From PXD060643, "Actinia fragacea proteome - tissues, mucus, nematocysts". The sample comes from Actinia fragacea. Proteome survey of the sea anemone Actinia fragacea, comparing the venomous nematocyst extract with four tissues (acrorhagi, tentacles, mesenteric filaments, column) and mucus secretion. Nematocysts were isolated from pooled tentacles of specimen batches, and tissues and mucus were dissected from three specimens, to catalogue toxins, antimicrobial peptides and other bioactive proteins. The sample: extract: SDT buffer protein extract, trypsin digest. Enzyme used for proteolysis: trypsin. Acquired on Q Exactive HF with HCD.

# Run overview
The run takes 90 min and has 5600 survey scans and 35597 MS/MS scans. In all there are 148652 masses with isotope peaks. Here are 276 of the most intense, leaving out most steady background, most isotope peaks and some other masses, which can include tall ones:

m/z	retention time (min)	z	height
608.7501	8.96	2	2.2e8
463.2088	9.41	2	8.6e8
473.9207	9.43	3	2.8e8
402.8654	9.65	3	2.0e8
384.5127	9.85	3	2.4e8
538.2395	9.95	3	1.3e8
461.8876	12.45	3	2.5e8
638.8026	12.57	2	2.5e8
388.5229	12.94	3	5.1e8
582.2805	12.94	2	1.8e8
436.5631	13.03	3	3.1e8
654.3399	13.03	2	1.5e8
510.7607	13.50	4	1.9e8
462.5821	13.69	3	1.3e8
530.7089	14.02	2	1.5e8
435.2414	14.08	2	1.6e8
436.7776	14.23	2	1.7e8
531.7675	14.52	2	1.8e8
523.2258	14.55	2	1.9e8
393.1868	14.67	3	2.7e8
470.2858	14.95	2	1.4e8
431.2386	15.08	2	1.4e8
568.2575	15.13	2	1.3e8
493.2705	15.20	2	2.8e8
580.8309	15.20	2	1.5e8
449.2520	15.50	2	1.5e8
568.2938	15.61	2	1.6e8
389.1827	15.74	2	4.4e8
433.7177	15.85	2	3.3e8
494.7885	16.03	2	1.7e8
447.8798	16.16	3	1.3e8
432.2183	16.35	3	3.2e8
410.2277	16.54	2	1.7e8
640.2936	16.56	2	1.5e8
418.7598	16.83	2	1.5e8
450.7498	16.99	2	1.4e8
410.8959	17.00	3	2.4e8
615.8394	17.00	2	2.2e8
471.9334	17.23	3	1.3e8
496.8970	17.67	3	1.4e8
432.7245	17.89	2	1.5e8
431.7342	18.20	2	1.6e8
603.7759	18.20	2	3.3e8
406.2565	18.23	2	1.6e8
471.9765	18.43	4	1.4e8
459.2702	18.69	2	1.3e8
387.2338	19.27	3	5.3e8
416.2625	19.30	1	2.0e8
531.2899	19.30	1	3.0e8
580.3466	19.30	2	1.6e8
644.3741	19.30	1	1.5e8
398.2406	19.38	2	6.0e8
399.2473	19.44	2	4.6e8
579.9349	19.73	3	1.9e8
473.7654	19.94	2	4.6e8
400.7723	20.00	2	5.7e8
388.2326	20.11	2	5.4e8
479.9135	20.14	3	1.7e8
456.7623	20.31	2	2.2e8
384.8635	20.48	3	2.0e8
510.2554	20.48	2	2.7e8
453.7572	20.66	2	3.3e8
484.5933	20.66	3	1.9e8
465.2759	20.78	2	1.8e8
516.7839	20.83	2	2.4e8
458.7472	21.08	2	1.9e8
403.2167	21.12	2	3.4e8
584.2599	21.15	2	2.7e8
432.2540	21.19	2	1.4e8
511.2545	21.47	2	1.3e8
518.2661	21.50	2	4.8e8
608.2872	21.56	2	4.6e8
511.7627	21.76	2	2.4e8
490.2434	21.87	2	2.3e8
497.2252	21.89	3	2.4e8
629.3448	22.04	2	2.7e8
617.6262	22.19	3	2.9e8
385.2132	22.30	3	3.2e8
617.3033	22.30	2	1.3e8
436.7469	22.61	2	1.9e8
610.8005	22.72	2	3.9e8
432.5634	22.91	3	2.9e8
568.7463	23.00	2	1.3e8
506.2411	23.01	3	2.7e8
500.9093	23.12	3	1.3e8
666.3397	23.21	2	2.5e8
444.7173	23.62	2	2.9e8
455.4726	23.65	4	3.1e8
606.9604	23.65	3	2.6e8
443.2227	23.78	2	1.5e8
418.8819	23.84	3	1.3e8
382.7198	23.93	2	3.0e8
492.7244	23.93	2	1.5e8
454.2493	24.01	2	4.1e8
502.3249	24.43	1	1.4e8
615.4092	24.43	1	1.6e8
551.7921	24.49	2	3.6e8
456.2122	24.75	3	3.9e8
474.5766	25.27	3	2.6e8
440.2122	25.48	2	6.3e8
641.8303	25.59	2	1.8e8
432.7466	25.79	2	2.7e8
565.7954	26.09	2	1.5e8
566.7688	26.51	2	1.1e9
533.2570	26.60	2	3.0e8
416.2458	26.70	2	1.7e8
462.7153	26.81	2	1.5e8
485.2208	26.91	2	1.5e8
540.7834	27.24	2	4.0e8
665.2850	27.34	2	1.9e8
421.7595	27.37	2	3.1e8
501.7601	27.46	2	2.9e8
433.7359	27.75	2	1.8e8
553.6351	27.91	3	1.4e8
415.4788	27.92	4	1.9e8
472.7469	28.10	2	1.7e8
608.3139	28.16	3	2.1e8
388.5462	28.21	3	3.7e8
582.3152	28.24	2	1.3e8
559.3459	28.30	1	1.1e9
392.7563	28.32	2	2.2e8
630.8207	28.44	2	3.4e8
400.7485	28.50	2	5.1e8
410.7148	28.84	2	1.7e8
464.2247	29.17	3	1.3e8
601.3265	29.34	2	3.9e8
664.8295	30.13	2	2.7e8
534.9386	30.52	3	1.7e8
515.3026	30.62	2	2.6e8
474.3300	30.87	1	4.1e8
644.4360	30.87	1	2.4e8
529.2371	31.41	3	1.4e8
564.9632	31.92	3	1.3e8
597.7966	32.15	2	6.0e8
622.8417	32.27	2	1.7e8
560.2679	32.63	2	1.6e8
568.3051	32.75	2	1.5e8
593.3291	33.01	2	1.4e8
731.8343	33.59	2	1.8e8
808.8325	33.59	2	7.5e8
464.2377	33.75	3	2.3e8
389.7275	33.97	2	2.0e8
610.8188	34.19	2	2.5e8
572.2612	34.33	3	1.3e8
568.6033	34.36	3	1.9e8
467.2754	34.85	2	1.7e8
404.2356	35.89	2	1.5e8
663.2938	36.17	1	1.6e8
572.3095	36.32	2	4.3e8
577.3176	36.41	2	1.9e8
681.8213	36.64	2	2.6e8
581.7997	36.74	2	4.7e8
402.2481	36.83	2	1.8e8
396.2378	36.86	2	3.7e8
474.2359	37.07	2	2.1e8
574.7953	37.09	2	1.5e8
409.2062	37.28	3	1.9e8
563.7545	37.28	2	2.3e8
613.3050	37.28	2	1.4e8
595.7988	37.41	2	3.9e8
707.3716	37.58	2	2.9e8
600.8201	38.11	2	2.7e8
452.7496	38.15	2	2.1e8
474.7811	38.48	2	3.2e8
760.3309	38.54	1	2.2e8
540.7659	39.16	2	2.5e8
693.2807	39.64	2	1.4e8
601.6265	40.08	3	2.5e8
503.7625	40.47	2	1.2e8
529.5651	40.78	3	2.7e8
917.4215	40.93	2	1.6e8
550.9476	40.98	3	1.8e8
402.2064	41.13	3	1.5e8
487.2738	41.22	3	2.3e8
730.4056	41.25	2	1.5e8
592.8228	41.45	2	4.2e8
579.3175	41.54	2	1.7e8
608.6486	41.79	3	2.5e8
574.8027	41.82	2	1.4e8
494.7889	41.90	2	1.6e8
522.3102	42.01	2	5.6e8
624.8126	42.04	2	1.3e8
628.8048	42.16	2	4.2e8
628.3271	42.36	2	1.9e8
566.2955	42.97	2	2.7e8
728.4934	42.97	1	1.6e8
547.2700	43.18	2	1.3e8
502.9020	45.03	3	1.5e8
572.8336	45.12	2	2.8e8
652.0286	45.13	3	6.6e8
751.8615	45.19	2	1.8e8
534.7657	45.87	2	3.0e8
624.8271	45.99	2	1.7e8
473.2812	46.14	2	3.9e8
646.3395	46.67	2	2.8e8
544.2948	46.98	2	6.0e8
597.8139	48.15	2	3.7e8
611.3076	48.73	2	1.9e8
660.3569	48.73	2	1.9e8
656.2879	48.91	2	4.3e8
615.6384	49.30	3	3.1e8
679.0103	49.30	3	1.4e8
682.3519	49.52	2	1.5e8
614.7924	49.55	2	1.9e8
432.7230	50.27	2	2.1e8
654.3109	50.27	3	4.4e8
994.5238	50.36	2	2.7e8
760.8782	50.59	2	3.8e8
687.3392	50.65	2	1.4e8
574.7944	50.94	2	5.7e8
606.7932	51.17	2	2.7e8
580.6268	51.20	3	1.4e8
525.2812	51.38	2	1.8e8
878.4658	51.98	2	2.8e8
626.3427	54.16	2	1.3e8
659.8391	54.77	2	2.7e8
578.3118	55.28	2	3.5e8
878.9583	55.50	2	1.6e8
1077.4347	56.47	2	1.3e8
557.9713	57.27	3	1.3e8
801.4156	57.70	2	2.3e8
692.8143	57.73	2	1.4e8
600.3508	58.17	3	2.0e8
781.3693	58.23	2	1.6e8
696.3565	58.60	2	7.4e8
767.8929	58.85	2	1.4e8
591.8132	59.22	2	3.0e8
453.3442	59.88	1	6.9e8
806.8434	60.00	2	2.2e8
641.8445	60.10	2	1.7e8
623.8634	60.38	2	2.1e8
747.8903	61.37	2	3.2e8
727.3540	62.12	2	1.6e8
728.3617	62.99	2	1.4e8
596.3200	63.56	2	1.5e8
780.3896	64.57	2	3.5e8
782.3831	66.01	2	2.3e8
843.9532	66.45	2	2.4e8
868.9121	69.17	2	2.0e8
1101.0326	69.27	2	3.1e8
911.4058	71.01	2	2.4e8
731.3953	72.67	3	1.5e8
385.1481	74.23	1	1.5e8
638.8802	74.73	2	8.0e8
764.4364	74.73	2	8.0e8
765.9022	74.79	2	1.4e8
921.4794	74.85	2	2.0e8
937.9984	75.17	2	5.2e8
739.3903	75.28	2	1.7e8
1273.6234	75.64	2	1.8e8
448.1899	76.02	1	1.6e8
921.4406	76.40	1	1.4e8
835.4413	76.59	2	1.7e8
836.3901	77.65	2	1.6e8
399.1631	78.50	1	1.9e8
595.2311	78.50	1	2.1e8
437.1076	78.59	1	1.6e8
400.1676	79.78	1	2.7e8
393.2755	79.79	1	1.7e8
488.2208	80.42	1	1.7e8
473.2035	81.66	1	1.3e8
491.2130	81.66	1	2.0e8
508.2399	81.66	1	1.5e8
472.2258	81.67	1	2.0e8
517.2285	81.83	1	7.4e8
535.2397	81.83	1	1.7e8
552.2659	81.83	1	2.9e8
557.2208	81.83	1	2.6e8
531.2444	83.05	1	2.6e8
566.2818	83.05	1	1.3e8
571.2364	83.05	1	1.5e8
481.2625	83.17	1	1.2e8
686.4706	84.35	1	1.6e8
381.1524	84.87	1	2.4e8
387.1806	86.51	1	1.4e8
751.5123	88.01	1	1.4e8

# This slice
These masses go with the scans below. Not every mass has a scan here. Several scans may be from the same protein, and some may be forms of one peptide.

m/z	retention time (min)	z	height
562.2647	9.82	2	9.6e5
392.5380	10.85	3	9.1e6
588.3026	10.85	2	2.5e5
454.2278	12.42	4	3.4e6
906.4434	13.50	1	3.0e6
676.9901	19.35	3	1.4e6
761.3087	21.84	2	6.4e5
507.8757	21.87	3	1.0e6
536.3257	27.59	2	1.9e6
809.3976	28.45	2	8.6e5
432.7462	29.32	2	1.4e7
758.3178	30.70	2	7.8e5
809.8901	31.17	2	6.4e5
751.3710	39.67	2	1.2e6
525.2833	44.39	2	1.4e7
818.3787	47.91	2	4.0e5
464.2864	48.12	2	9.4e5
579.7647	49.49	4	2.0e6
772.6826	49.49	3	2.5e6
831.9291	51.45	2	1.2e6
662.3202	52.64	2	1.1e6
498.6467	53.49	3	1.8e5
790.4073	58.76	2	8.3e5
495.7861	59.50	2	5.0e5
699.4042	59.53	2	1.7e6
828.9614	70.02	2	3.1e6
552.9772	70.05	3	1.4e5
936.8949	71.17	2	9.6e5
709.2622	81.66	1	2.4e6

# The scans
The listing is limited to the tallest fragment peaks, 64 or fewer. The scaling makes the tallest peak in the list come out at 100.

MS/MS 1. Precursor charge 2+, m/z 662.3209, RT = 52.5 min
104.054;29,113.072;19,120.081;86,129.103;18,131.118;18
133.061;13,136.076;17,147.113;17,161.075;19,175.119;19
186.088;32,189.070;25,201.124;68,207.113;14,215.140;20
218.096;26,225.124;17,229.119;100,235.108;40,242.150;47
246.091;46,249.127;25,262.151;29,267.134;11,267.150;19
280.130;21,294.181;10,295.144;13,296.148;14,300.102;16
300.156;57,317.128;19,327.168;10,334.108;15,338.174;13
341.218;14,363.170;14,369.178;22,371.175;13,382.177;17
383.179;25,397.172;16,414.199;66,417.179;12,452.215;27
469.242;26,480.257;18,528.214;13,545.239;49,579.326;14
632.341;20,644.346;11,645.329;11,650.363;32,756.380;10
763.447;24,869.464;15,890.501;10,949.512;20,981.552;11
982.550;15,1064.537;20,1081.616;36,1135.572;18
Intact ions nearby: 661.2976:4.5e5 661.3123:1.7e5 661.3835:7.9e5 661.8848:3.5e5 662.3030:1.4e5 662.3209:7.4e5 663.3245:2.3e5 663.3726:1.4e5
Ranking:
- GMAN[Deamidated]GEIAVFASR (prob. 99%)
Source protein: Testin-like isoform X1 (LOC116301239, A0A6P8IH80, Actinia tenebrosa)
Labelled peaks:
175.119 y1
262.151 y2
480.257 y4
579.326 y5
650.363 y6
763.447 y7
949.512 y9
1064.537 y10
1135.572 y11
189.070 b2
161.075 a2
300.156 int(GEI)
104.054 Imm-M
120.081 Imm-F

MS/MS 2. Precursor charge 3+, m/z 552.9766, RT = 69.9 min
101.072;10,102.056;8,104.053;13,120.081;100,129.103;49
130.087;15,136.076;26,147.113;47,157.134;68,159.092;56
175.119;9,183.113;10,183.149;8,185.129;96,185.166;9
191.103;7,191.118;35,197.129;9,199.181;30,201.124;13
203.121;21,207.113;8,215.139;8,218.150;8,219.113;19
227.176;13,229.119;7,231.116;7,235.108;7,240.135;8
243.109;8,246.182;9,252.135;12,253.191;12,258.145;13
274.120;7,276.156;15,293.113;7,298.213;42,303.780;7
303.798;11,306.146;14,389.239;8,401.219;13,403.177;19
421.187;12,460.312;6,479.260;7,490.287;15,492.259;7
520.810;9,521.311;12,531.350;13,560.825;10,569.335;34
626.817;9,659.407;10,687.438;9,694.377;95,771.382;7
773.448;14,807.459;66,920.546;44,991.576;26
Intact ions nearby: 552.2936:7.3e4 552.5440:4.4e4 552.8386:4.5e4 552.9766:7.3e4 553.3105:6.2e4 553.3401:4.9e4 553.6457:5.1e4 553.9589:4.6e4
Ranking:
- FSWVPPGLNQATLVK (prob. 99%)
Source protein: Testin-like isoform X1 (LOC116301239, A0A6P8IH80, Actinia tenebrosa)
Labelled peaks:
147.113 y1
246.182 y2
460.312 y4
531.350 y5
659.407 y6
773.448 y7
520.810 y10^2
569.335 y11^2
235.108 b2
421.187 b3
771.382 b7
129.103 y1-18
130.087 y1-17
560.825 y11-17^2
403.177 b3-18
207.113 a2
252.135 int(PPG)
479.260 int(PPGLN)
101.072 Imm-Q
120.081 Imm-F
159.092 Imm-W
521.311 y10^2 iso1

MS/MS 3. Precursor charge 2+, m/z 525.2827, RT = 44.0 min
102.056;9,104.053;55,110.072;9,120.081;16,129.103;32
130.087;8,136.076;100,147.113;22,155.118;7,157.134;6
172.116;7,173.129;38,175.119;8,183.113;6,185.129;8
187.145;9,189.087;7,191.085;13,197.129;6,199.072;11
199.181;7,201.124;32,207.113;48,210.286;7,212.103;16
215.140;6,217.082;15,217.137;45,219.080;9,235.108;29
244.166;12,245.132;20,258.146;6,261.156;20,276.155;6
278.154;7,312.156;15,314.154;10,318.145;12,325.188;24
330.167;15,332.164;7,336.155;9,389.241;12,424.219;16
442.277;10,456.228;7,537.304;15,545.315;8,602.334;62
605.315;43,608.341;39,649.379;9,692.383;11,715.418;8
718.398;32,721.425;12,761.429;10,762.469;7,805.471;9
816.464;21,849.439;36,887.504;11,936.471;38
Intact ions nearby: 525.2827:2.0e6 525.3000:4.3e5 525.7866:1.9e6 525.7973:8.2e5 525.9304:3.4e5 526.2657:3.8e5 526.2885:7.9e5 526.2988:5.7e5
Ranking:
- LSMISELEK (prob. 99%)
Source protein: Lysine--tRNA ligase (LOC116286735, A0A6P8GY45, Actinia tenebrosa)
Labelled peaks:
147.113 y1
276.155 y2
389.241 y3
605.315 y5
718.398 y6
849.439 y7
936.471 y8
201.124 b2
332.164 b3
129.103 y1-18
130.087 y1-17
258.146 y2-18
183.113 b2-18
314.154 b3-18
173.129 a2
102.056 Imm-E
104.053 Imm-M
Probable second peptide in the scan: ESLIALYNK (2+), giving b2 217.082, y2 261.156, b3 330.167, y3 424.219, y4 537.304, y5 608.341, y6 721.425

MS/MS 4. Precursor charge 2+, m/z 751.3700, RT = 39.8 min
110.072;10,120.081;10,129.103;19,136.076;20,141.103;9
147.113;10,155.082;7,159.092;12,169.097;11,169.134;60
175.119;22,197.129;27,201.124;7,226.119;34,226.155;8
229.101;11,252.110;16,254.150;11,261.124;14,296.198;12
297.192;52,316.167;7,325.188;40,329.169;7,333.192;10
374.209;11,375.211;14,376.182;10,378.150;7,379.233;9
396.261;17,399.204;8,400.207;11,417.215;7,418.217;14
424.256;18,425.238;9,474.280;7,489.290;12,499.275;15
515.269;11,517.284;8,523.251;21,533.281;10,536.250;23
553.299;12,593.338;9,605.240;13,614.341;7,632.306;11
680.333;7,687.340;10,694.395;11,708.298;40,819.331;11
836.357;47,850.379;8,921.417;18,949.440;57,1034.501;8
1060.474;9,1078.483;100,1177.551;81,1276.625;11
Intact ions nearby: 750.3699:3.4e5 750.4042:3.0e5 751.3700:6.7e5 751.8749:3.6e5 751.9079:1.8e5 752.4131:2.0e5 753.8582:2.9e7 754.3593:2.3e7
Ranking:
- AGPVVEIQGDEMTR (prob. 99%)
Source protein: Isocitrate dehydrogenase [NADP] (LOC116307767, A0A6P8J1Y7, Actinia tenebrosa)
Labelled peaks:
175.119 y1
536.250 y4
708.298 y6
836.357 y7
949.440 y8
1078.483 y9
1177.551 y10
1276.625 y11
687.340 y12^2
226.119 b3
325.188 b4
424.256 b5
553.299 b6
819.331 y7-17
1060.474 y9-18
297.192 a4
396.261 a5
155.082 int(GP)
169.134 int(PV-28)
197.129 int(PV)
254.150 int(GPV)
296.198 int(PVV)
425.238 int(PVVE)

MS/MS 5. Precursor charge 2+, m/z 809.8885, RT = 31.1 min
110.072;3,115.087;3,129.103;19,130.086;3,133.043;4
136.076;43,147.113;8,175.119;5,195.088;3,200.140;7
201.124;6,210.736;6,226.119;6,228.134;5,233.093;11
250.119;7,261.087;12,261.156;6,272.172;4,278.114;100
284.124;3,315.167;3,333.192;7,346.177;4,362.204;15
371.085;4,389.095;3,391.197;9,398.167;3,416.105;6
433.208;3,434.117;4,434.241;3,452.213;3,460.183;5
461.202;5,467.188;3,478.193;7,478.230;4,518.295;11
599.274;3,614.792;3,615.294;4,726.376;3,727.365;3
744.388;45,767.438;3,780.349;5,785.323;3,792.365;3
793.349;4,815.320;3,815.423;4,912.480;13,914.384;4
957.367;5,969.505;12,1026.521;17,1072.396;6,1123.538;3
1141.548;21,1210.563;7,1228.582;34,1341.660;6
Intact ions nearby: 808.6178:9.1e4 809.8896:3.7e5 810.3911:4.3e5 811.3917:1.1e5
Ranking:
- YNISN[Deamidated]GGPAPEGVTNK (prob. 99%)
Source protein: phosphoglucomutase (alpha-D-glucose-1,6-bisphosphate-dependent) (LOC116307973, A0A6P8J8R7, Actinia tenebrosa)
Labelled peaks:
147.113 y1
261.156 y2
362.204 y3
518.295 y5
744.388 y7
815.423 y8
912.480 y9
969.505 y10
1026.521 y11
1141.548 y12
1228.582 y13
614.792 y13^2
1341.660 y14
278.114 b2
391.197 b3
478.230 b4
129.103 y1-18
130.086 y1-17
726.376 y7-18
727.365 y7-17
1123.538 y12-18
1210.563 y13-18
261.087 b2-17
461.202 b4-17
250.119 a2
200.140 int(NI-28)
201.124 int(IS)
226.119 int(GPA)
228.134 int(NI)
284.124 int(PEG)
315.167 int(NIS)
452.213 int(PAPEG)
136.076 Imm-Y
615.294 y13^2 iso1

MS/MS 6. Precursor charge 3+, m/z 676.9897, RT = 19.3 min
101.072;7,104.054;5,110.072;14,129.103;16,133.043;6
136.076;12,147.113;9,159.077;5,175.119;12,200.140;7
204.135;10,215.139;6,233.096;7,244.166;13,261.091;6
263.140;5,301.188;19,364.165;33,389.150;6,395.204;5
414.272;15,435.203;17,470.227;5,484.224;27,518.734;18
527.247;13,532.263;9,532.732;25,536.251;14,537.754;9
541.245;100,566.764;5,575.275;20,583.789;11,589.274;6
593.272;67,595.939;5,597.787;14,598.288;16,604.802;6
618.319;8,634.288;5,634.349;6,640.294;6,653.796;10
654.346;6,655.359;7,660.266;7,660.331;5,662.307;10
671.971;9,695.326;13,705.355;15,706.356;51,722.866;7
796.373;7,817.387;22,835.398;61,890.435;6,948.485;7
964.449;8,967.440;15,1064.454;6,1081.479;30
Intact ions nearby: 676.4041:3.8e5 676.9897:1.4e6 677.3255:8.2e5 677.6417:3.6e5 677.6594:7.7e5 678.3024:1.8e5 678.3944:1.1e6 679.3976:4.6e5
Ranking:
- TGVHHYTGNNIELGTAC[Carbamidomethyl]GK (prob. 99%)
Source protein: Large ribosomal subunit protein eL30 (LOC116286507, A0A6P8GXA6, Actinia tenebrosa)
Labelled peaks:
147.113 y1
204.135 y2
364.165 y3
435.203 y4
536.251 y5
593.272 y6
706.356 y7
835.398 y8
948.485 y9
159.077 b2
395.204 b4
532.263 b5
695.326 b6
796.373 b7
967.440 b9
484.224 b9^2
1081.479 b10
541.245 b10^2
597.787 b11^2
662.307 b12^2
129.103 y1-18
817.387 y8-18
1064.454 b10-17
532.732 b10-17^2
589.274 b11-17^2
653.796 b12-17^2
110.072 Imm-H
133.043 Imm-C(cam)
136.076 Imm-Y
598.288 b11^2 iso1

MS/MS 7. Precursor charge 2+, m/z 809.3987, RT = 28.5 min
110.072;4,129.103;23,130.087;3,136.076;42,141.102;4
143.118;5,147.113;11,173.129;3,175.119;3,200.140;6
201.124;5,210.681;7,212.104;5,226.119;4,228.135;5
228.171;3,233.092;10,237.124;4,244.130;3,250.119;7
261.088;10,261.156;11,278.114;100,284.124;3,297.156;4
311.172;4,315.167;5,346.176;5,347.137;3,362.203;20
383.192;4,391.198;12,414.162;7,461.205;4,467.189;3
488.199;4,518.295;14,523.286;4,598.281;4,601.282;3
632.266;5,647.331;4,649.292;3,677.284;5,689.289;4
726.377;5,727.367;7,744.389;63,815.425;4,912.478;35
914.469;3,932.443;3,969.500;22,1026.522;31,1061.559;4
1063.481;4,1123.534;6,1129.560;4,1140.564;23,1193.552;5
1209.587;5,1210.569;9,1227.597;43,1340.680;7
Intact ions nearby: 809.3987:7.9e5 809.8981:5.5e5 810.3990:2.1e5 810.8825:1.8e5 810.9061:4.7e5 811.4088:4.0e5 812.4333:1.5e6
Against scan 5, the neutral mass is about 0.98 Da lighter. Recurring here: that scan's y2, y3, y5, y7, y8, y9, y10 and y11. Moved by the same mass: that scan's y12 to 1140.564, y13 to 1227.597, y14 to 1340.680.
Ranking:
- YNISNGGPAPEGVTNK (prob. 99%)
Source protein: phosphoglucomutase (alpha-D-glucose-1,6-bisphosphate-dependent) (LOC116307973, A0A6P8J8R7, Actinia tenebrosa)
Labelled peaks:
147.113 y1
261.156 y2
362.203 y3
518.295 y5
647.331 y6
744.389 y7
815.425 y8
912.478 y9
969.500 y10
1026.522 y11
1140.564 y12
1227.597 y13
1340.680 y14
278.114 b2
391.198 b3
649.292 b6
129.103 y1-18
130.087 y1-17
244.130 y2-17
726.377 y7-18
727.367 y7-17
1123.534 y12-17
1209.587 y13-18
1210.569 y13-17
261.088 b2-17
461.205 b4-17
632.266 b6-17
689.289 b7-17
250.119 a2
173.129 int(IS-28)
200.140 int(NI-28)
201.124 int(IS)
212.104 int(GGP)
226.119 int(GPA)
228.135 int(NI)
284.124 int(PEG)
297.156 int(NIS-18)
315.167 int(NIS)
383.192 int(PEGV)
598.281 int(PEGVTN)
136.076 Imm-Y

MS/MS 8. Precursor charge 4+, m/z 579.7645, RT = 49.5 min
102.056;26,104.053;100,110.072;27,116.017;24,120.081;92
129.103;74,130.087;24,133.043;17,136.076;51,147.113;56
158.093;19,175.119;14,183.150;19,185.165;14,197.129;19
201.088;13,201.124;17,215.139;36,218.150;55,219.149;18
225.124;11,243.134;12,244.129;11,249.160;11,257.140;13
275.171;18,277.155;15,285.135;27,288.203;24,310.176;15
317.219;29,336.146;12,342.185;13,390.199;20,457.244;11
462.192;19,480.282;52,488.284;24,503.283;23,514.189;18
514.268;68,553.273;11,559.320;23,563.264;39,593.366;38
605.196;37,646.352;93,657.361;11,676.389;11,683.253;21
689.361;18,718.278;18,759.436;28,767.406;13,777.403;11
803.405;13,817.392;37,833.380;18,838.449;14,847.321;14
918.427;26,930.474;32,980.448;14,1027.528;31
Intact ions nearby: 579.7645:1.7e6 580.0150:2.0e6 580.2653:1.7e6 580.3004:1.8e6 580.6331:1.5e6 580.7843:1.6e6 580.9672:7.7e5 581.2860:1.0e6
Ranking:
- HFC[Carbamidomethyl]C[Carbamidomethyl]LEC[Carbamidomethyl]DKDLGGMLYVAK (prob. 99%)
Source protein: Testin-like isoform X1 (LOC116301239, A0A6P8IH80, Actinia tenebrosa)
Labelled peaks:
147.113 y1
218.150 y2
317.219 y3
480.282 y4
593.366 y5
838.449 y8
285.135 b2
605.196 b4
718.278 b5
847.321 b6
683.253 b10^2
129.103 y1-18
130.087 y1-17
201.124 y2-17
257.140 a2
215.139 int(LE-28)
225.124 int(LE-18)
243.134 int(LE)
244.129 int(DK)
249.160 int(LY-28)
277.155 int(LY)
102.056 Imm-E
104.053 Imm-M
110.072 Imm-H
120.081 Imm-F
133.043 Imm-C(cam)
136.076 Imm-Y
Probable second peptide in the scan: MPLC[Carbamidomethyl]TVFYK (2+), giving y2 310.176, b3 342.185, y3 457.244, y5 657.361, y6 817.392, y7 930.474, y8 1027.528

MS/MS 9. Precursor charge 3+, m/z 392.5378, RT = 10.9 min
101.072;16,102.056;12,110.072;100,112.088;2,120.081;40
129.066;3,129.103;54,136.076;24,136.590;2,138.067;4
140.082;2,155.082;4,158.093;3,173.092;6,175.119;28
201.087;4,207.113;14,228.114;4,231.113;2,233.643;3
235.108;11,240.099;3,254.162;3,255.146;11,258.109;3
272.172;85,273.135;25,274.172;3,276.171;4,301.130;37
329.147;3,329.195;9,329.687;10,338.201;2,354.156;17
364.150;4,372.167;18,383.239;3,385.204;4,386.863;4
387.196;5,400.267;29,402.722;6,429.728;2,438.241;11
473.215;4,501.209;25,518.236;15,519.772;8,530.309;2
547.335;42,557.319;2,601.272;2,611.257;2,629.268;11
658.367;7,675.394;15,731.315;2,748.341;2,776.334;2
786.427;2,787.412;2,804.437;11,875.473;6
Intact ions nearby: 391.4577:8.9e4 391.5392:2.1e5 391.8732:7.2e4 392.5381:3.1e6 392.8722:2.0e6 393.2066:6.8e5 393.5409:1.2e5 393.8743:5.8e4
Ranking:
- HYAEQFKPR (prob. 99%)
Source protein: Testin-like isoform X1 (LOC116301239, A0A6P8IH80, Actinia tenebrosa)
Labelled peaks:
175.119 y1
272.172 y2
136.590 y2^2
400.267 y3
547.335 y4
274.172 y4^2
675.394 y5
338.201 y5^2
804.437 y6
402.722 y6^2
875.473 y7
438.241 y7^2
519.772 y8^2
301.130 b2
372.167 b3
501.209 b4
629.268 b5
776.334 b6
158.093 y1-17
254.162 y2-18
255.146 y2-17
383.239 y3-17
530.309 y4-17
658.367 y5-17
329.687 y5-17^2
786.427 y6-18
787.412 y6-17
429.728 y7-17^2
354.156 b3-18
611.257 b5-18
273.135 a2
473.215 a4
601.272 a5
748.341 a6
386.863 precursor-17^3
173.092 int(AE-28)
201.087 int(AE)
207.113 int(YA-28)
235.108 int(YA)
240.099 int(EQ-18)
258.109 int(EQ)
276.171 int(FK)
329.147 int(AEQ)
364.150 int(YAE)
101.072 Imm-Q
102.056 Imm-E
110.072 Imm-H
112.088 Imm-R-17
120.081 Imm-F
136.076 Imm-Y
387.196 precursor-17^3 iso1

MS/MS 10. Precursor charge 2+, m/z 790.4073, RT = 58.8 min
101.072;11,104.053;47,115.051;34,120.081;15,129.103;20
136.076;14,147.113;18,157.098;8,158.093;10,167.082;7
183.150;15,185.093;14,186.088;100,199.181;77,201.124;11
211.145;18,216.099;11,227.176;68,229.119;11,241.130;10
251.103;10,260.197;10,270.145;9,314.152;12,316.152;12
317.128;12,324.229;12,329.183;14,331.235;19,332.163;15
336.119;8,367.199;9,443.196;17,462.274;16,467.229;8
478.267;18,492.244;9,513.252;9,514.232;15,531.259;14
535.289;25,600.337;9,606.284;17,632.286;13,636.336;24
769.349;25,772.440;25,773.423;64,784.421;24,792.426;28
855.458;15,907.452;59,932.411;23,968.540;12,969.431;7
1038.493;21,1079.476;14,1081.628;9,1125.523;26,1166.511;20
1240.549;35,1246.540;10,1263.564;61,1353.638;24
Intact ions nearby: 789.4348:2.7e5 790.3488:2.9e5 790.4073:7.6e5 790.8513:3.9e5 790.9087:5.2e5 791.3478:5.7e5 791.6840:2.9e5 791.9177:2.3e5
Ranking:
- LLLDSMN[Deamidated]GVTGPYAK (prob. 99%)
Source protein: phosphoglucomutase (alpha-D-glucose-1,6-bisphosphate-dependent) (LOC116307973, A0A6P8J8R7, Actinia tenebrosa)
Labelled peaks:
147.113 y1
478.267 y4
535.289 y5
636.336 y6
792.426 y8
907.452 y9
1038.493 y10
1125.523 y11
1240.549 y12
1353.638 y13
227.176 b2
129.103 y1-18
201.124 y2-17
199.181 a2
316.152 int(LDS)
332.163 int(PYA)
104.053 Imm-M
136.076 Imm-Y

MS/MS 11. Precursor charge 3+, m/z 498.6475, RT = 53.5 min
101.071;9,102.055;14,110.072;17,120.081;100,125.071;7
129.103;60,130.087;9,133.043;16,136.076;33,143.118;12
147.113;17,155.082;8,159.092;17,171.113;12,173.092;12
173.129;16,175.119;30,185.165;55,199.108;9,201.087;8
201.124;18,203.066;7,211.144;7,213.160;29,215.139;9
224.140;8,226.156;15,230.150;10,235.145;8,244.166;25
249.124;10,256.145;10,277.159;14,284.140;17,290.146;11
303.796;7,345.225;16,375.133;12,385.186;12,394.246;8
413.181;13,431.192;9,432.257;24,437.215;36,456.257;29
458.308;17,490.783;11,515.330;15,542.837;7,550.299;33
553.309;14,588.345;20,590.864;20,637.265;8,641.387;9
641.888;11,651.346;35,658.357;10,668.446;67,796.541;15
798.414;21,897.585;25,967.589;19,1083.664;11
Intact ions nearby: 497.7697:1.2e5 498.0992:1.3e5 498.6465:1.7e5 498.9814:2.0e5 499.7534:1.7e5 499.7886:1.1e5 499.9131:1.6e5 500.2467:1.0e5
Ranking:
- LVTPWTKPIIIGR (prob. 99%)
Source protein: Isocitrate dehydrogenase [NADP] (LOC116307767, A0A6P8J1Y7, Actinia tenebrosa)
Labelled peaks:
175.119 y1
345.225 y3
458.308 y4
668.446 y6
796.541 y7
897.585 y8
1083.664 y9
590.864 y10^2
394.246 y10^3
641.387 y11^2
213.160 b2
185.165 a2
385.186 int(TPW)
159.092 Imm-W
641.888 y11^2 iso1

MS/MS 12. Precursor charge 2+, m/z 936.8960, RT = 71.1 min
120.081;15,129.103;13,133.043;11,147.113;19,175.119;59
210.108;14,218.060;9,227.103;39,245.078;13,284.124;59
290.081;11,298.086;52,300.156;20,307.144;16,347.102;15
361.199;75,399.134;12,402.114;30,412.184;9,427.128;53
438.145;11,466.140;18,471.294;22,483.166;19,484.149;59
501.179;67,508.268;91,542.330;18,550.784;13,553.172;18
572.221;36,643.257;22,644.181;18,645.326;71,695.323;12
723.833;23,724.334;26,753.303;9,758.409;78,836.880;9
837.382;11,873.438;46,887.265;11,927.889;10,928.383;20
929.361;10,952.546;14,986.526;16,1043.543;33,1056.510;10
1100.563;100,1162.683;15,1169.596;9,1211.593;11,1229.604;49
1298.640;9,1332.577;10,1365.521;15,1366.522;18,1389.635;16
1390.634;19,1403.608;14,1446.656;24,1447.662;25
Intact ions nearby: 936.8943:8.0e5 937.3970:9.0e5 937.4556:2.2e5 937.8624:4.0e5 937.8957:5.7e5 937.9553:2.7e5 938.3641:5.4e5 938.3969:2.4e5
Ranking:
- C[Pyro-carbamidomethyl]GPEGC[Carbamidomethyl]EGGLDLHFWR (prob. 75%)
- another sequence or form (prob. 25%)
Source protein: Testin-like isoform X1 (LOC116301239, A0A6P8IH80, Actinia tenebrosa), if the peptide is right
Labelled peaks:
175.119 y1
361.199 y2
508.268 y3
645.326 y4
758.409 y5
873.438 y6
986.526 y7
1043.543 y8
1100.563 y9
550.784 y9^2
1229.604 y10
1389.635 y11
695.323 y11^2
1446.656 y12
723.833 y12^2
836.880 y14^2
298.086 b3
427.128 b4
484.149 b5
644.181 b6
887.265 b9
1365.521 b13
1211.593 y10-18
466.140 b5-18
399.134 a4
927.889 precursor-18^2
928.383 precursor-17^2
218.060 int(GC[Carbamidomethyl])
227.103 int(PE)
284.124 int(GPE)
290.081 int(C[Carbamidomethyl]E)
347.102 int(EGC[Carbamidomethyl])
120.081 Imm-F
133.043 Imm-C(cam)
724.334 y12^2 iso1
837.382 y14^2 iso1
1366.522 b13 iso1
1390.634 y11 iso1
1447.662 y12 iso1

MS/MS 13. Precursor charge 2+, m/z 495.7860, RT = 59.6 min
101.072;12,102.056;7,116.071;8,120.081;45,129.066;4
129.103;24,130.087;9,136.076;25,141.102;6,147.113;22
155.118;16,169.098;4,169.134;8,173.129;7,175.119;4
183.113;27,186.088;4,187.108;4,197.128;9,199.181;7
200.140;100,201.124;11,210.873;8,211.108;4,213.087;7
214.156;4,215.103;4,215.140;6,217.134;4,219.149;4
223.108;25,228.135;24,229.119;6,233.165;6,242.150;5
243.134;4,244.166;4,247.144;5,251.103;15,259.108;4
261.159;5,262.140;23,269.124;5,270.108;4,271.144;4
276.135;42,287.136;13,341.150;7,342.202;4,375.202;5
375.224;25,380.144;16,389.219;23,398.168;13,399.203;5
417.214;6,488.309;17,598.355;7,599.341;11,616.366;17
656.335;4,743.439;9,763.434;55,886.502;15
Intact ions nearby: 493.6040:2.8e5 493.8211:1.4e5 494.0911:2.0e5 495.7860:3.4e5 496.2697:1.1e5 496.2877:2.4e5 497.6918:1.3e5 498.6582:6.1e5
Ranking:
- NLFQILDK (prob. 99%)
Source protein: Alpha-2-macroglobulin receptor-associated protein-like (LOC116289409, A0A6P8H9I2, Actinia tenebrosa)
Labelled peaks:
147.113 y1
262.140 y2
375.224 y3
488.309 y4
616.366 y5
763.434 y6
228.135 b2
375.202 b3
129.103 y1-18
130.087 y1-17
598.355 y5-18
599.341 y5-17
211.108 b2-17
200.140 a2
201.124 int(LD-28)
214.156 int(QI-28)
229.119 int(LD)
233.165 int(LF-28)
242.150 int(QI)
261.159 int(LF)
276.135 int(FQ)
342.202 int(ILD)
389.219 int(LFQ)
101.072 Imm-Q
120.081 Imm-F

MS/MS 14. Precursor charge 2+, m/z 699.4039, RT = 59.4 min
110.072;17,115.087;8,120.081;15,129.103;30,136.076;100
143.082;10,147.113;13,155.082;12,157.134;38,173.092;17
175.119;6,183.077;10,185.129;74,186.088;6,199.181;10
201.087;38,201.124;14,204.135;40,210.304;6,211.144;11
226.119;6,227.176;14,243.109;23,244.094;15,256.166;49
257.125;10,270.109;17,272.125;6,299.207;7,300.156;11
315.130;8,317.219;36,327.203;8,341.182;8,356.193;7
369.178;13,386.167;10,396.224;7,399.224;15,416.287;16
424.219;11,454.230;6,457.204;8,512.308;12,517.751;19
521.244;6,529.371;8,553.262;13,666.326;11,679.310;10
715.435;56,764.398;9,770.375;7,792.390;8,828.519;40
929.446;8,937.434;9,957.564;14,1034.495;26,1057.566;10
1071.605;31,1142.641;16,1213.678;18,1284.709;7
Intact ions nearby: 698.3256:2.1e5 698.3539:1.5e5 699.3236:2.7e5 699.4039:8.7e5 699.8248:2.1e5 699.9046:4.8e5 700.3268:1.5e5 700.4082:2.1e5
Ranking:
- IAAANEIGELVIGK (prob. 99%)
Source protein: phosphoglucomutase (alpha-D-glucose-1,6-bisphosphate-dependent) (LOC116307973, A0A6P8J8R7, Actinia tenebrosa)
Labelled peaks:
147.113 y1
204.135 y2
317.219 y3
416.287 y4
529.371 y5
715.435 y7
828.519 y8
957.564 y9
1071.605 y10
1142.641 y11
1213.678 y12
1284.709 y13
185.129 b2
256.166 b3
327.203 b4
129.103 y1-18
299.207 y3-18
424.219 b5-17
553.262 b6-17
157.134 a2
115.087 int(AA-28)
143.082 int(AA)
186.088 int(AN)
244.094 int(NE)
257.125 int(AAN)
300.156 int(EIG)
315.130 int(ANE)
386.167 int(AANE)
399.224 int(GELV)

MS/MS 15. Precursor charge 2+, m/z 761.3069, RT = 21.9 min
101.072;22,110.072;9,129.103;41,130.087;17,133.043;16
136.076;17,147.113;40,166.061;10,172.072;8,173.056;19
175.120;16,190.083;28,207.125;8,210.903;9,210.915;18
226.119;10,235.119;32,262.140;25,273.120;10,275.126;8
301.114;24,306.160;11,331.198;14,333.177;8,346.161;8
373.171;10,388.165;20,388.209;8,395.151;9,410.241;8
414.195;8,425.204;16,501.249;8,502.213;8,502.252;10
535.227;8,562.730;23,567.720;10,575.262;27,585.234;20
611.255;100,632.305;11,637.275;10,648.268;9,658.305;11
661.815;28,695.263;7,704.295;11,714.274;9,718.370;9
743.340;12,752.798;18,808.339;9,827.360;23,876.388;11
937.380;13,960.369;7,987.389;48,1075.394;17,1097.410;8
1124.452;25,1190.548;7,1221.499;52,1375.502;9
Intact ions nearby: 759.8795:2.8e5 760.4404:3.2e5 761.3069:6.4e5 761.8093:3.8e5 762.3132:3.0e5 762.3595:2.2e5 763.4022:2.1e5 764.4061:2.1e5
Ranking:
- N[Deamidated]GQPHC[Carbamidomethyl]LEC[Carbamidomethyl]YDK (prob. 90%)
- NGQ[Deamidated]PHC[Carbamidomethyl]LEC[Carbamidomethyl]YDK (prob. 5%)
The doubt is over which residue is modified.
Source protein: Testin-like isoform X1 (LOC116301239, A0A6P8IH80, Actinia tenebrosa)
Labelled peaks, taking the likeliest candidate:
147.113 y1
262.140 y2
425.204 y3
585.234 y4
714.274 y5
827.360 y6
987.389 y7
1124.452 y8
562.730 y8^2
1221.499 y9
611.255 y9^2
173.056 b2
301.114 b3
535.227 b5
695.263 b6
808.339 b7
937.380 b8
1097.410 b9
1375.502 b11
129.103 y1-18
130.087 y1-17
273.120 a3
752.798 precursor-17^2
207.125 int(PH-28)
226.119 int(QP)
235.119 int(PH)
395.151 int(PHC[Carbamidomethyl])
637.275 int(PHC[Carbamidomethyl]LE)
101.072 Imm-Q
110.072 Imm-H
133.043 Imm-C(cam)
136.076 Imm-Y

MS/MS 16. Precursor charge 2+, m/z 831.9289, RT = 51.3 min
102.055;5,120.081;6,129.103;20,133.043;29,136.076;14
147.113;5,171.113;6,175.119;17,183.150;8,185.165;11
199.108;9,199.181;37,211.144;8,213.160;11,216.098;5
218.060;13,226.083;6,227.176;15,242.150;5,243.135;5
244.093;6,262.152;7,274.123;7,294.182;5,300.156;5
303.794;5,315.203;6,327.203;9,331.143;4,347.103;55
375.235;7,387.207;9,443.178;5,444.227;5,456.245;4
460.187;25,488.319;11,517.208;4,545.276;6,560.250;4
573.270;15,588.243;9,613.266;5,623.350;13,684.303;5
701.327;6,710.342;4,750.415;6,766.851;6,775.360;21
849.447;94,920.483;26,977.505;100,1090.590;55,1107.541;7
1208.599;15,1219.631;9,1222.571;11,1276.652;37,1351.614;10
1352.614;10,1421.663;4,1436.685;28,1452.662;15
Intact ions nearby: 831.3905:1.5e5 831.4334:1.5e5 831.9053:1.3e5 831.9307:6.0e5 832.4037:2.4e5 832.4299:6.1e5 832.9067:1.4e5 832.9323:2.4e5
Ranking:
- IIC[Carbamidomethyl]GELGAPESYVVR (prob. 99%)
Source protein: phosphoglucomutase (alpha-D-glucose-1,6-bisphosphate-dependent) (LOC116307973, A0A6P8J8R7, Actinia tenebrosa)
Labelled peaks:
175.119 y1
623.350 y5
849.447 y7
920.483 y8
977.505 y9
1090.590 y10
1219.631 y11
1276.652 y12
1436.685 y13
227.176 b2
387.207 b3
444.227 b4
573.270 b5
199.181 a2
545.276 a5
171.113 int(LG)
218.060 int(C[Carbamidomethyl]G)
242.150 int(LGA)
243.135 int(EL)
274.123 int(IC[Carbamidomethyl])
300.156 int(GEL)
331.143 int(IC[Carbamidomethyl]G)
347.103 int(C[Carbamidomethyl]GE)
460.187 int(IC[Carbamidomethyl]GE)
102.055 Imm-E
133.043 Imm-C(cam)
136.076 Imm-Y

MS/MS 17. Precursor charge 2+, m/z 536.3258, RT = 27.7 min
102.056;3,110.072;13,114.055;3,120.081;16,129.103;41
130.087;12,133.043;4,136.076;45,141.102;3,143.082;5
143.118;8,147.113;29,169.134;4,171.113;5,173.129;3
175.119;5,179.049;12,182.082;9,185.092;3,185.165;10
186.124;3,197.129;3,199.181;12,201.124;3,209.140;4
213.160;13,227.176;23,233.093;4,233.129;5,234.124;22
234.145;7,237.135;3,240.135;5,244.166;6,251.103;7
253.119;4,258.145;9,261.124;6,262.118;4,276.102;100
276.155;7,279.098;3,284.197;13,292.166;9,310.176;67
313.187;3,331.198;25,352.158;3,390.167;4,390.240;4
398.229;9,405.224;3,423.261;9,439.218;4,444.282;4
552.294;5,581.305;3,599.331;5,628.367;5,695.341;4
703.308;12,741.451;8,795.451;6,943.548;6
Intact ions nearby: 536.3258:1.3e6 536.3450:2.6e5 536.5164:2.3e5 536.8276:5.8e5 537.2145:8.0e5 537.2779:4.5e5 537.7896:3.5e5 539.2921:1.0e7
Ranking:
- KGELSILPSK (prob. 99%)
Source protein: Lysine--tRNA ligase (LOC116286735, A0A6P8GY45, Actinia tenebrosa)
Labelled peaks:
147.113 y1
234.145 y2
331.198 y3
444.282 y4
943.548 y9
186.124 b2
258.145 b5^2
628.367 b6
741.451 b7
129.103 y1-18
130.087 y1-17
313.187 y3-18
102.056 Imm-E

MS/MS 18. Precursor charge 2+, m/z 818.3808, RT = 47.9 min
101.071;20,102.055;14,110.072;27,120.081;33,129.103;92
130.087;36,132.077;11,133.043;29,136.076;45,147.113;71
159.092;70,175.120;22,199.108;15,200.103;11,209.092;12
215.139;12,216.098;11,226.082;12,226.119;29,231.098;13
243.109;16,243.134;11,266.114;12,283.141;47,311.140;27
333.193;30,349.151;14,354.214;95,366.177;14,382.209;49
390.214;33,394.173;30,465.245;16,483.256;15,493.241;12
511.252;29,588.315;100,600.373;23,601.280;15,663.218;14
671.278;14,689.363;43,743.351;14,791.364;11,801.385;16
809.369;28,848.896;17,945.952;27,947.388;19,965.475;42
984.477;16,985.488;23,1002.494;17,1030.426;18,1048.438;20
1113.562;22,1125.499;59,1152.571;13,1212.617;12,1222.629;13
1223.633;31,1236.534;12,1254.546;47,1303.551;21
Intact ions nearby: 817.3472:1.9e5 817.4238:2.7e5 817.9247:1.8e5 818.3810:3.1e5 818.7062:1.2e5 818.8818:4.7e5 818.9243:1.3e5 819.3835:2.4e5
Ranking:
- KN[Ammonia-loss]GVEC[Carbamidomethyl]FETPTGWK (prob. 75%)
- another sequence or form (prob. 25%)
Source protein: phosphoglucomutase (alpha-D-glucose-1,6-bisphosphate-dependent) (LOC116307973, A0A6P8J8R7, Actinia tenebrosa), if the peptide is right
Labelled peaks:
147.113 y1
333.193 y2
390.214 y3
588.315 y5
689.363 y6
965.475 y8
1125.499 y9
1254.546 y10
226.119 b2
283.141 b3
382.209 b4
511.252 b5
671.278 b6
947.388 b8
1048.438 b9
129.103 y1-18
130.087 y1-17
801.385 y7-17
1236.534 y10-18
209.092 b2-17
266.114 b3-17
493.241 b5-18
1030.426 b9-18
354.214 a4
483.256 a5
809.369 precursor-18^2
199.108 int(TP)
231.098 int(ET)
102.055 Imm-E
120.081 Imm-F
133.043 Imm-C(cam)
159.092 Imm-W

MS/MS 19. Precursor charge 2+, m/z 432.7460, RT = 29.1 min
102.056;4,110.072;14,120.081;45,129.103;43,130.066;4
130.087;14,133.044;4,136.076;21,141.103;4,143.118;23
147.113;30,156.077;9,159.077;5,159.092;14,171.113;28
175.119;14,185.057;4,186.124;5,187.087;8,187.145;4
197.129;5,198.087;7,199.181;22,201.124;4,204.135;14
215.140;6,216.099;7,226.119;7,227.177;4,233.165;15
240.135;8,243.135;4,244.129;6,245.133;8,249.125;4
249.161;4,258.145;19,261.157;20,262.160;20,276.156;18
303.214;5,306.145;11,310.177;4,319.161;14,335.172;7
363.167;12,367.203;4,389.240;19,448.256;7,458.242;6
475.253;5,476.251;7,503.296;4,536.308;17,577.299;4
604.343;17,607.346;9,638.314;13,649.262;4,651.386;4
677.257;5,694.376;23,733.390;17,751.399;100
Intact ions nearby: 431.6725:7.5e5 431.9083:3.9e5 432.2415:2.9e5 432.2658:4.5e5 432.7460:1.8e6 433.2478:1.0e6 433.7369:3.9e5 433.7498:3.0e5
Ranking:
- VAAFSLEK (prob. 35%)
- another sequence or form (prob. 65%)
Source protein: RNA helicase (LOC116290729, A0A6P8HDD7, Actinia tenebrosa), if the peptide is right
Labelled peaks:
147.113 y1
276.156 y2
389.240 y3
694.376 y6
171.113 b2
476.251 b5
129.103 y1-18
130.087 y1-17
258.145 y2-18
458.242 b5-18
143.118 a2
448.256 a5
306.145 int(AFS)
102.056 Imm-E
120.081 Imm-F

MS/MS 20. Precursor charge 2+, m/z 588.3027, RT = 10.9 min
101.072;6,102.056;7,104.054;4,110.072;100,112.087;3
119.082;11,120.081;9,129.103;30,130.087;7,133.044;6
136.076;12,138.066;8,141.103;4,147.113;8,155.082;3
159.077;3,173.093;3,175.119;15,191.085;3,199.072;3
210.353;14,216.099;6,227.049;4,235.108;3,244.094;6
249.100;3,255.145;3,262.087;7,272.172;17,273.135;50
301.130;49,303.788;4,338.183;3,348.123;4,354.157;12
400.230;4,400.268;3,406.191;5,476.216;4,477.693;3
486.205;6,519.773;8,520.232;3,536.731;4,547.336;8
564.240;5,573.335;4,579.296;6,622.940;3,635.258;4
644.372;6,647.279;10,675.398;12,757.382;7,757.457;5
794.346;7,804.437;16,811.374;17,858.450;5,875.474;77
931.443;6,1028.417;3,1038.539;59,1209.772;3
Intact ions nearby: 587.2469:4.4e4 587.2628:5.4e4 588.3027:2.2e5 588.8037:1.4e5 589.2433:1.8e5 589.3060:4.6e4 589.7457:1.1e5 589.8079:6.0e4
The same neutral mass as scan 9, at another charge and at about the same time. The peaks in common include that scan's y1, y2, y3, y4, y5, y6, y7 and y8^2.
Ranking:
- HYAEQFKPR (prob. 99%)
Source protein: Testin-like isoform X1 (LOC116301239, A0A6P8IH80, Actinia tenebrosa)
Labelled peaks:
175.119 y1
272.172 y2
400.268 y3
547.336 y4
675.398 y5
804.437 y6
875.474 y7
1038.539 y8
519.773 y8^2
301.130 b2
255.145 y2-17
858.450 y7-17
354.157 b3-18
273.135 a2
579.296 precursor-18^2
235.108 int(YA)
476.216 int(AEQF)
101.072 Imm-Q
102.056 Imm-E
110.072 Imm-H
112.087 Imm-R-17
120.081 Imm-F
136.076 Imm-Y

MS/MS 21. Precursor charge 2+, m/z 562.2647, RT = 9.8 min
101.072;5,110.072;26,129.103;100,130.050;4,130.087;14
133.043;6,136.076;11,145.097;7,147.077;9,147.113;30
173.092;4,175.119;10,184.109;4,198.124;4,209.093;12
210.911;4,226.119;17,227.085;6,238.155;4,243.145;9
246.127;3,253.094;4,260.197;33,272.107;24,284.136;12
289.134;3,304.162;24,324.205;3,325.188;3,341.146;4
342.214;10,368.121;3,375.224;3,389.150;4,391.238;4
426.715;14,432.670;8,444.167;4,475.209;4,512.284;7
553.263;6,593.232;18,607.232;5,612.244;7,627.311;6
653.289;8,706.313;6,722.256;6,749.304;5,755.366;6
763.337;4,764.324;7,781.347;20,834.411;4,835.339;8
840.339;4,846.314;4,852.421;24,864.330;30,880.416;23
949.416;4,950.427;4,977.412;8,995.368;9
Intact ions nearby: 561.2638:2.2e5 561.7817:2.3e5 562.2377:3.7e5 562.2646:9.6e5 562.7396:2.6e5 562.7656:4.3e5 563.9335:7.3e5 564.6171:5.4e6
Ranking:
- C[Pyro-carbamidomethyl]KPQDHDIK (prob. 75%)
- another sequence or form (prob. 25%)
Source protein: Testin-like isoform X1 (LOC116301239, A0A6P8IH80, Actinia tenebrosa), if the peptide is right
Labelled peaks:
147.113 y1
260.197 y2
375.224 y3
512.284 y4
627.311 y5
755.366 y6
852.421 y7
426.715 y7^2
272.107 b2
612.244 b5
749.304 b6
864.330 b7
432.670 b7^2
977.412 b8
129.103 y1-18
130.087 y1-17
834.411 y7-18
846.314 b7-18
949.416 a8
553.263 precursor-18^2
341.146 int(PQD)
368.121 int(DHD)
593.232 int(PQDHD)
706.313 int(PQDHDI)
101.072 Imm-Q
110.072 Imm-H
950.427 a8 iso1

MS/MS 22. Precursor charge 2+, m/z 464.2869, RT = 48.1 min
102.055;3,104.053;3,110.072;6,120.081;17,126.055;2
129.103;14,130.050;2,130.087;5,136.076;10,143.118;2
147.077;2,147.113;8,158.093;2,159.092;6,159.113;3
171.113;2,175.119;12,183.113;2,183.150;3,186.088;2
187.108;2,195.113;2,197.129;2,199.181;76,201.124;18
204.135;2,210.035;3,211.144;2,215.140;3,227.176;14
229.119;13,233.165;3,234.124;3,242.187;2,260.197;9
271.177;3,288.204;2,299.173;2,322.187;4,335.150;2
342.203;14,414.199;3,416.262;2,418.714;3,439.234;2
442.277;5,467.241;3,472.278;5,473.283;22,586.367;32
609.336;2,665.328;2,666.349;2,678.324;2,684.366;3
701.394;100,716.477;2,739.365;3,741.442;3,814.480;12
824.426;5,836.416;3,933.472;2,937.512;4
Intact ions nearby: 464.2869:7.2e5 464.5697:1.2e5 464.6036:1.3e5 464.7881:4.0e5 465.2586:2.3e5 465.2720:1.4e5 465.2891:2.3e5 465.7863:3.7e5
Ranking:
- LIDLGQLR (prob. 99%)
Source protein: trans-L-3-hydroxyproline dehydratase (LOC116300698, A0A6P8IFF2, Actinia tenebrosa)
Labelled peaks:
175.119 y1
288.204 y2
416.262 y3
473.283 y4
586.367 y5
701.394 y6
814.480 y7
227.176 b2
342.203 b3
158.093 y1-17
271.177 y2-17
684.366 y6-17
199.181 a2
143.118 int(LG-28)
171.113 int(LG)
186.088 int(GQ)
201.124 int(ID-28)
229.119 int(ID)
299.173 int(LGQ)
414.199 int(DLGQ)

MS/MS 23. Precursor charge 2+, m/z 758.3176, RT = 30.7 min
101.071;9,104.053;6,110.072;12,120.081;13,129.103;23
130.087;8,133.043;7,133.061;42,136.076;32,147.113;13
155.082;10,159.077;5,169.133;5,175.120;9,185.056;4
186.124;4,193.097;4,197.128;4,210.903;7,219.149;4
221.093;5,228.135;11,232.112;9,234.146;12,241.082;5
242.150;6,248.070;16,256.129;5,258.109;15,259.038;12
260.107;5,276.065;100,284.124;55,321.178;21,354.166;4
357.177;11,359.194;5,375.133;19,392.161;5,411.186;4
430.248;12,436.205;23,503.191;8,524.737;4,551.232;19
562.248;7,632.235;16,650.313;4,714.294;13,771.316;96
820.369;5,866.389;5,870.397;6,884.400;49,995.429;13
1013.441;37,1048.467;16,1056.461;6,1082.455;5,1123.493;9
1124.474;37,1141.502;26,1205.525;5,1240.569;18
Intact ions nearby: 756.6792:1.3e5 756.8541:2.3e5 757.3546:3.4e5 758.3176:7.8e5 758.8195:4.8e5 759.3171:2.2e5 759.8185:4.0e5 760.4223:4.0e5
Ranking:
- DC[Carbamidomethyl]VQQ[Deamidated]IGYDDSSK (prob. 99%)
Source protein: S-adenosylmethionine synthase (LOC116303936, A0A6P8IT70, Actinia tenebrosa)
Labelled peaks:
147.113 y1
234.146 y2
321.178 y3
436.205 y4
551.232 y5
714.294 y6
771.316 y7
884.400 y8
1013.441 y9
1141.502 y10
1240.569 y11
276.065 b2
375.133 b3
503.191 b4
632.235 b5
129.103 y1-18
130.087 y1-17
866.389 y8-18
995.429 y9-18
1123.493 y10-18
1124.474 y10-17
562.248 y10-18^2
248.070 a2
193.097 int(GY-28)
221.093 int(GY)
228.135 int(VQ)
232.112 int(C[Carbamidomethyl]V-28)
258.109 int(QQ[Deamidated])
260.107 int(C[Carbamidomethyl]V)
357.177 int(VQQ[Deamidated])
101.071 Imm-Q
133.043 Imm-C(cam)
136.076 Imm-Y

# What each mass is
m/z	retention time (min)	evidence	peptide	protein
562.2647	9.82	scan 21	C[Pyro-carbamidomethyl]KPQDHDIK (uncertain)	Testin-like isoform X1 (A0A6P8IH80), if the peptide is right
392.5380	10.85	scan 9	HYAEQFKPR	Testin-like isoform X1 (A0A6P8IH80)
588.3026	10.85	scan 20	HYAEQFKPR	Testin-like isoform X1 (A0A6P8IH80)
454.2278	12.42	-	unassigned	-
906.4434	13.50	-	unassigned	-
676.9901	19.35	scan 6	TGVHHYTGNNIELGTAC[Carbamidomethyl]GK	Large ribosomal subunit protein eL30 (A0A6P8GXA6)
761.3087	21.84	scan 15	N[Deamidated]GQPHC[Carbamidomethyl]LEC[Carbamidomethyl]YDK (site uncertain)	Testin-like isoform X1 (A0A6P8IH80)
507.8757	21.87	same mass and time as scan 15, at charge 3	N[Deamidated]GQPHC[Carbamidomethyl]LEC[Carbamidomethyl]YDK (site uncertain)	Testin-like isoform X1 (A0A6P8IH80)
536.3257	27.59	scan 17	KGELSILPSK	Lysine--tRNA ligase (A0A6P8GY45)
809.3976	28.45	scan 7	YNISNGGPAPEGVTNK	phosphoglucomutase (alpha-D-glucose-1,6-bisphosphate-dependent) (A0A6P8J8R7)
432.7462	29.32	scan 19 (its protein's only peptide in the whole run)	VAAFSLEK (only a guess)	RNA helicase (A0A6P8HDD7), if the peptide is right (rests on one peptide)
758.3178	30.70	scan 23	DC[Carbamidomethyl]VQQ[Deamidated]IGYDDSSK	S-adenosylmethionine synthase (A0A6P8IT70)
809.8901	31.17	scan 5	YNISN[Deamidated]GGPAPEGVTNK	phosphoglucomutase (alpha-D-glucose-1,6-bisphosphate-dependent) (A0A6P8J8R7)
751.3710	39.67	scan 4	AGPVVEIQGDEMTR	Isocitrate dehydrogenase [NADP] (A0A6P8J1Y7)
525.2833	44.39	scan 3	LSMISELEK	Lysine--tRNA ligase (A0A6P8GY45)
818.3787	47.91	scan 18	KN[Ammonia-loss]GVEC[Carbamidomethyl]FETPTGWK (uncertain)	phosphoglucomutase (alpha-D-glucose-1,6-bisphosphate-dependent) (A0A6P8J8R7), if the peptide is right
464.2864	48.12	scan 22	LIDLGQLR	trans-L-3-hydroxyproline dehydratase (A0A6P8IFF2)
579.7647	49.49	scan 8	HFC[Carbamidomethyl]C[Carbamidomethyl]LEC[Carbamidomethyl]DKDLGGMLYVAK	Testin-like isoform X1 (A0A6P8IH80)
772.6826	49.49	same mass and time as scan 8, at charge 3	HFC[Carbamidomethyl]C[Carbamidomethyl]LEC[Carbamidomethyl]DKDLGGMLYVAK	Testin-like isoform X1 (A0A6P8IH80)
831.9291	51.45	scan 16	IIC[Carbamidomethyl]GELGAPESYVVR	phosphoglucomutase (alpha-D-glucose-1,6-bisphosphate-dependent) (A0A6P8J8R7)
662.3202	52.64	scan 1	GMAN[Deamidated]GEIAVFASR	Testin-like isoform X1 (A0A6P8IH80)
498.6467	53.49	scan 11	LVTPWTKPIIIGR	Isocitrate dehydrogenase [NADP] (A0A6P8J1Y7)
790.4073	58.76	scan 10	LLLDSMN[Deamidated]GVTGPYAK	phosphoglucomutase (alpha-D-glucose-1,6-bisphosphate-dependent) (A0A6P8J8R7)
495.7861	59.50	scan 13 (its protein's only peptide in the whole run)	NLFQILDK	Alpha-2-macroglobulin receptor-associated protein-like (A0A6P8H9I2) (rests on one peptide)
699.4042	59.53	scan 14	IAAANEIGELVIGK	phosphoglucomutase (alpha-D-glucose-1,6-bisphosphate-dependent) (A0A6P8J8R7)
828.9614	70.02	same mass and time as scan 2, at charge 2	FSWVPPGLNQATLVK	Testin-like isoform X1 (A0A6P8IH80)
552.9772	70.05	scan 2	FSWVPPGLNQATLVK	Testin-like isoform X1 (A0A6P8IH80)
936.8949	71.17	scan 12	C[Pyro-carbamidomethyl]GPEGC[Carbamidomethyl]EGGLDLHFWR (uncertain)	Testin-like isoform X1 (A0A6P8IH80), if the peptide is right
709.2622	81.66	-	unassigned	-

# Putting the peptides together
- Scans 1, 2, 8, 9, 15 and 20: 5 peptides of Testin-like isoform X1 (LOC116301239, A0A6P8IH80, Actinia tenebrosa). These scans cover residues 112-126, 211-223, 261-269 and 294-324 of its 393 residues. Scans 12 and 21 may belong here too.
- Scans 3 and 17: 2 peptides of Lysine--tRNA ligase (LOC116286735, A0A6P8GY45, Actinia tenebrosa). These scans cover residues 216-225 and 421-429 of its 502 residues.
- Scans 4 and 11: 2 peptides of Isocitrate dehydrogenase [NADP] (LOC116307767, A0A6P8J1Y7, Actinia tenebrosa). These scans cover residues 6-19 and 119-131 of its 412 residues.
- Scans 5, 7, 10, 14 and 16: 4 peptides of phosphoglucomutase (alpha-D-glucose-1,6-bisphosphate-dependent) (LOC116307973, A0A6P8J8R7, Actinia tenebrosa). These scans cover residues 76-89, 130-145, 220-234 and 236-250 of its 566 residues. Scan 18 may belong here too.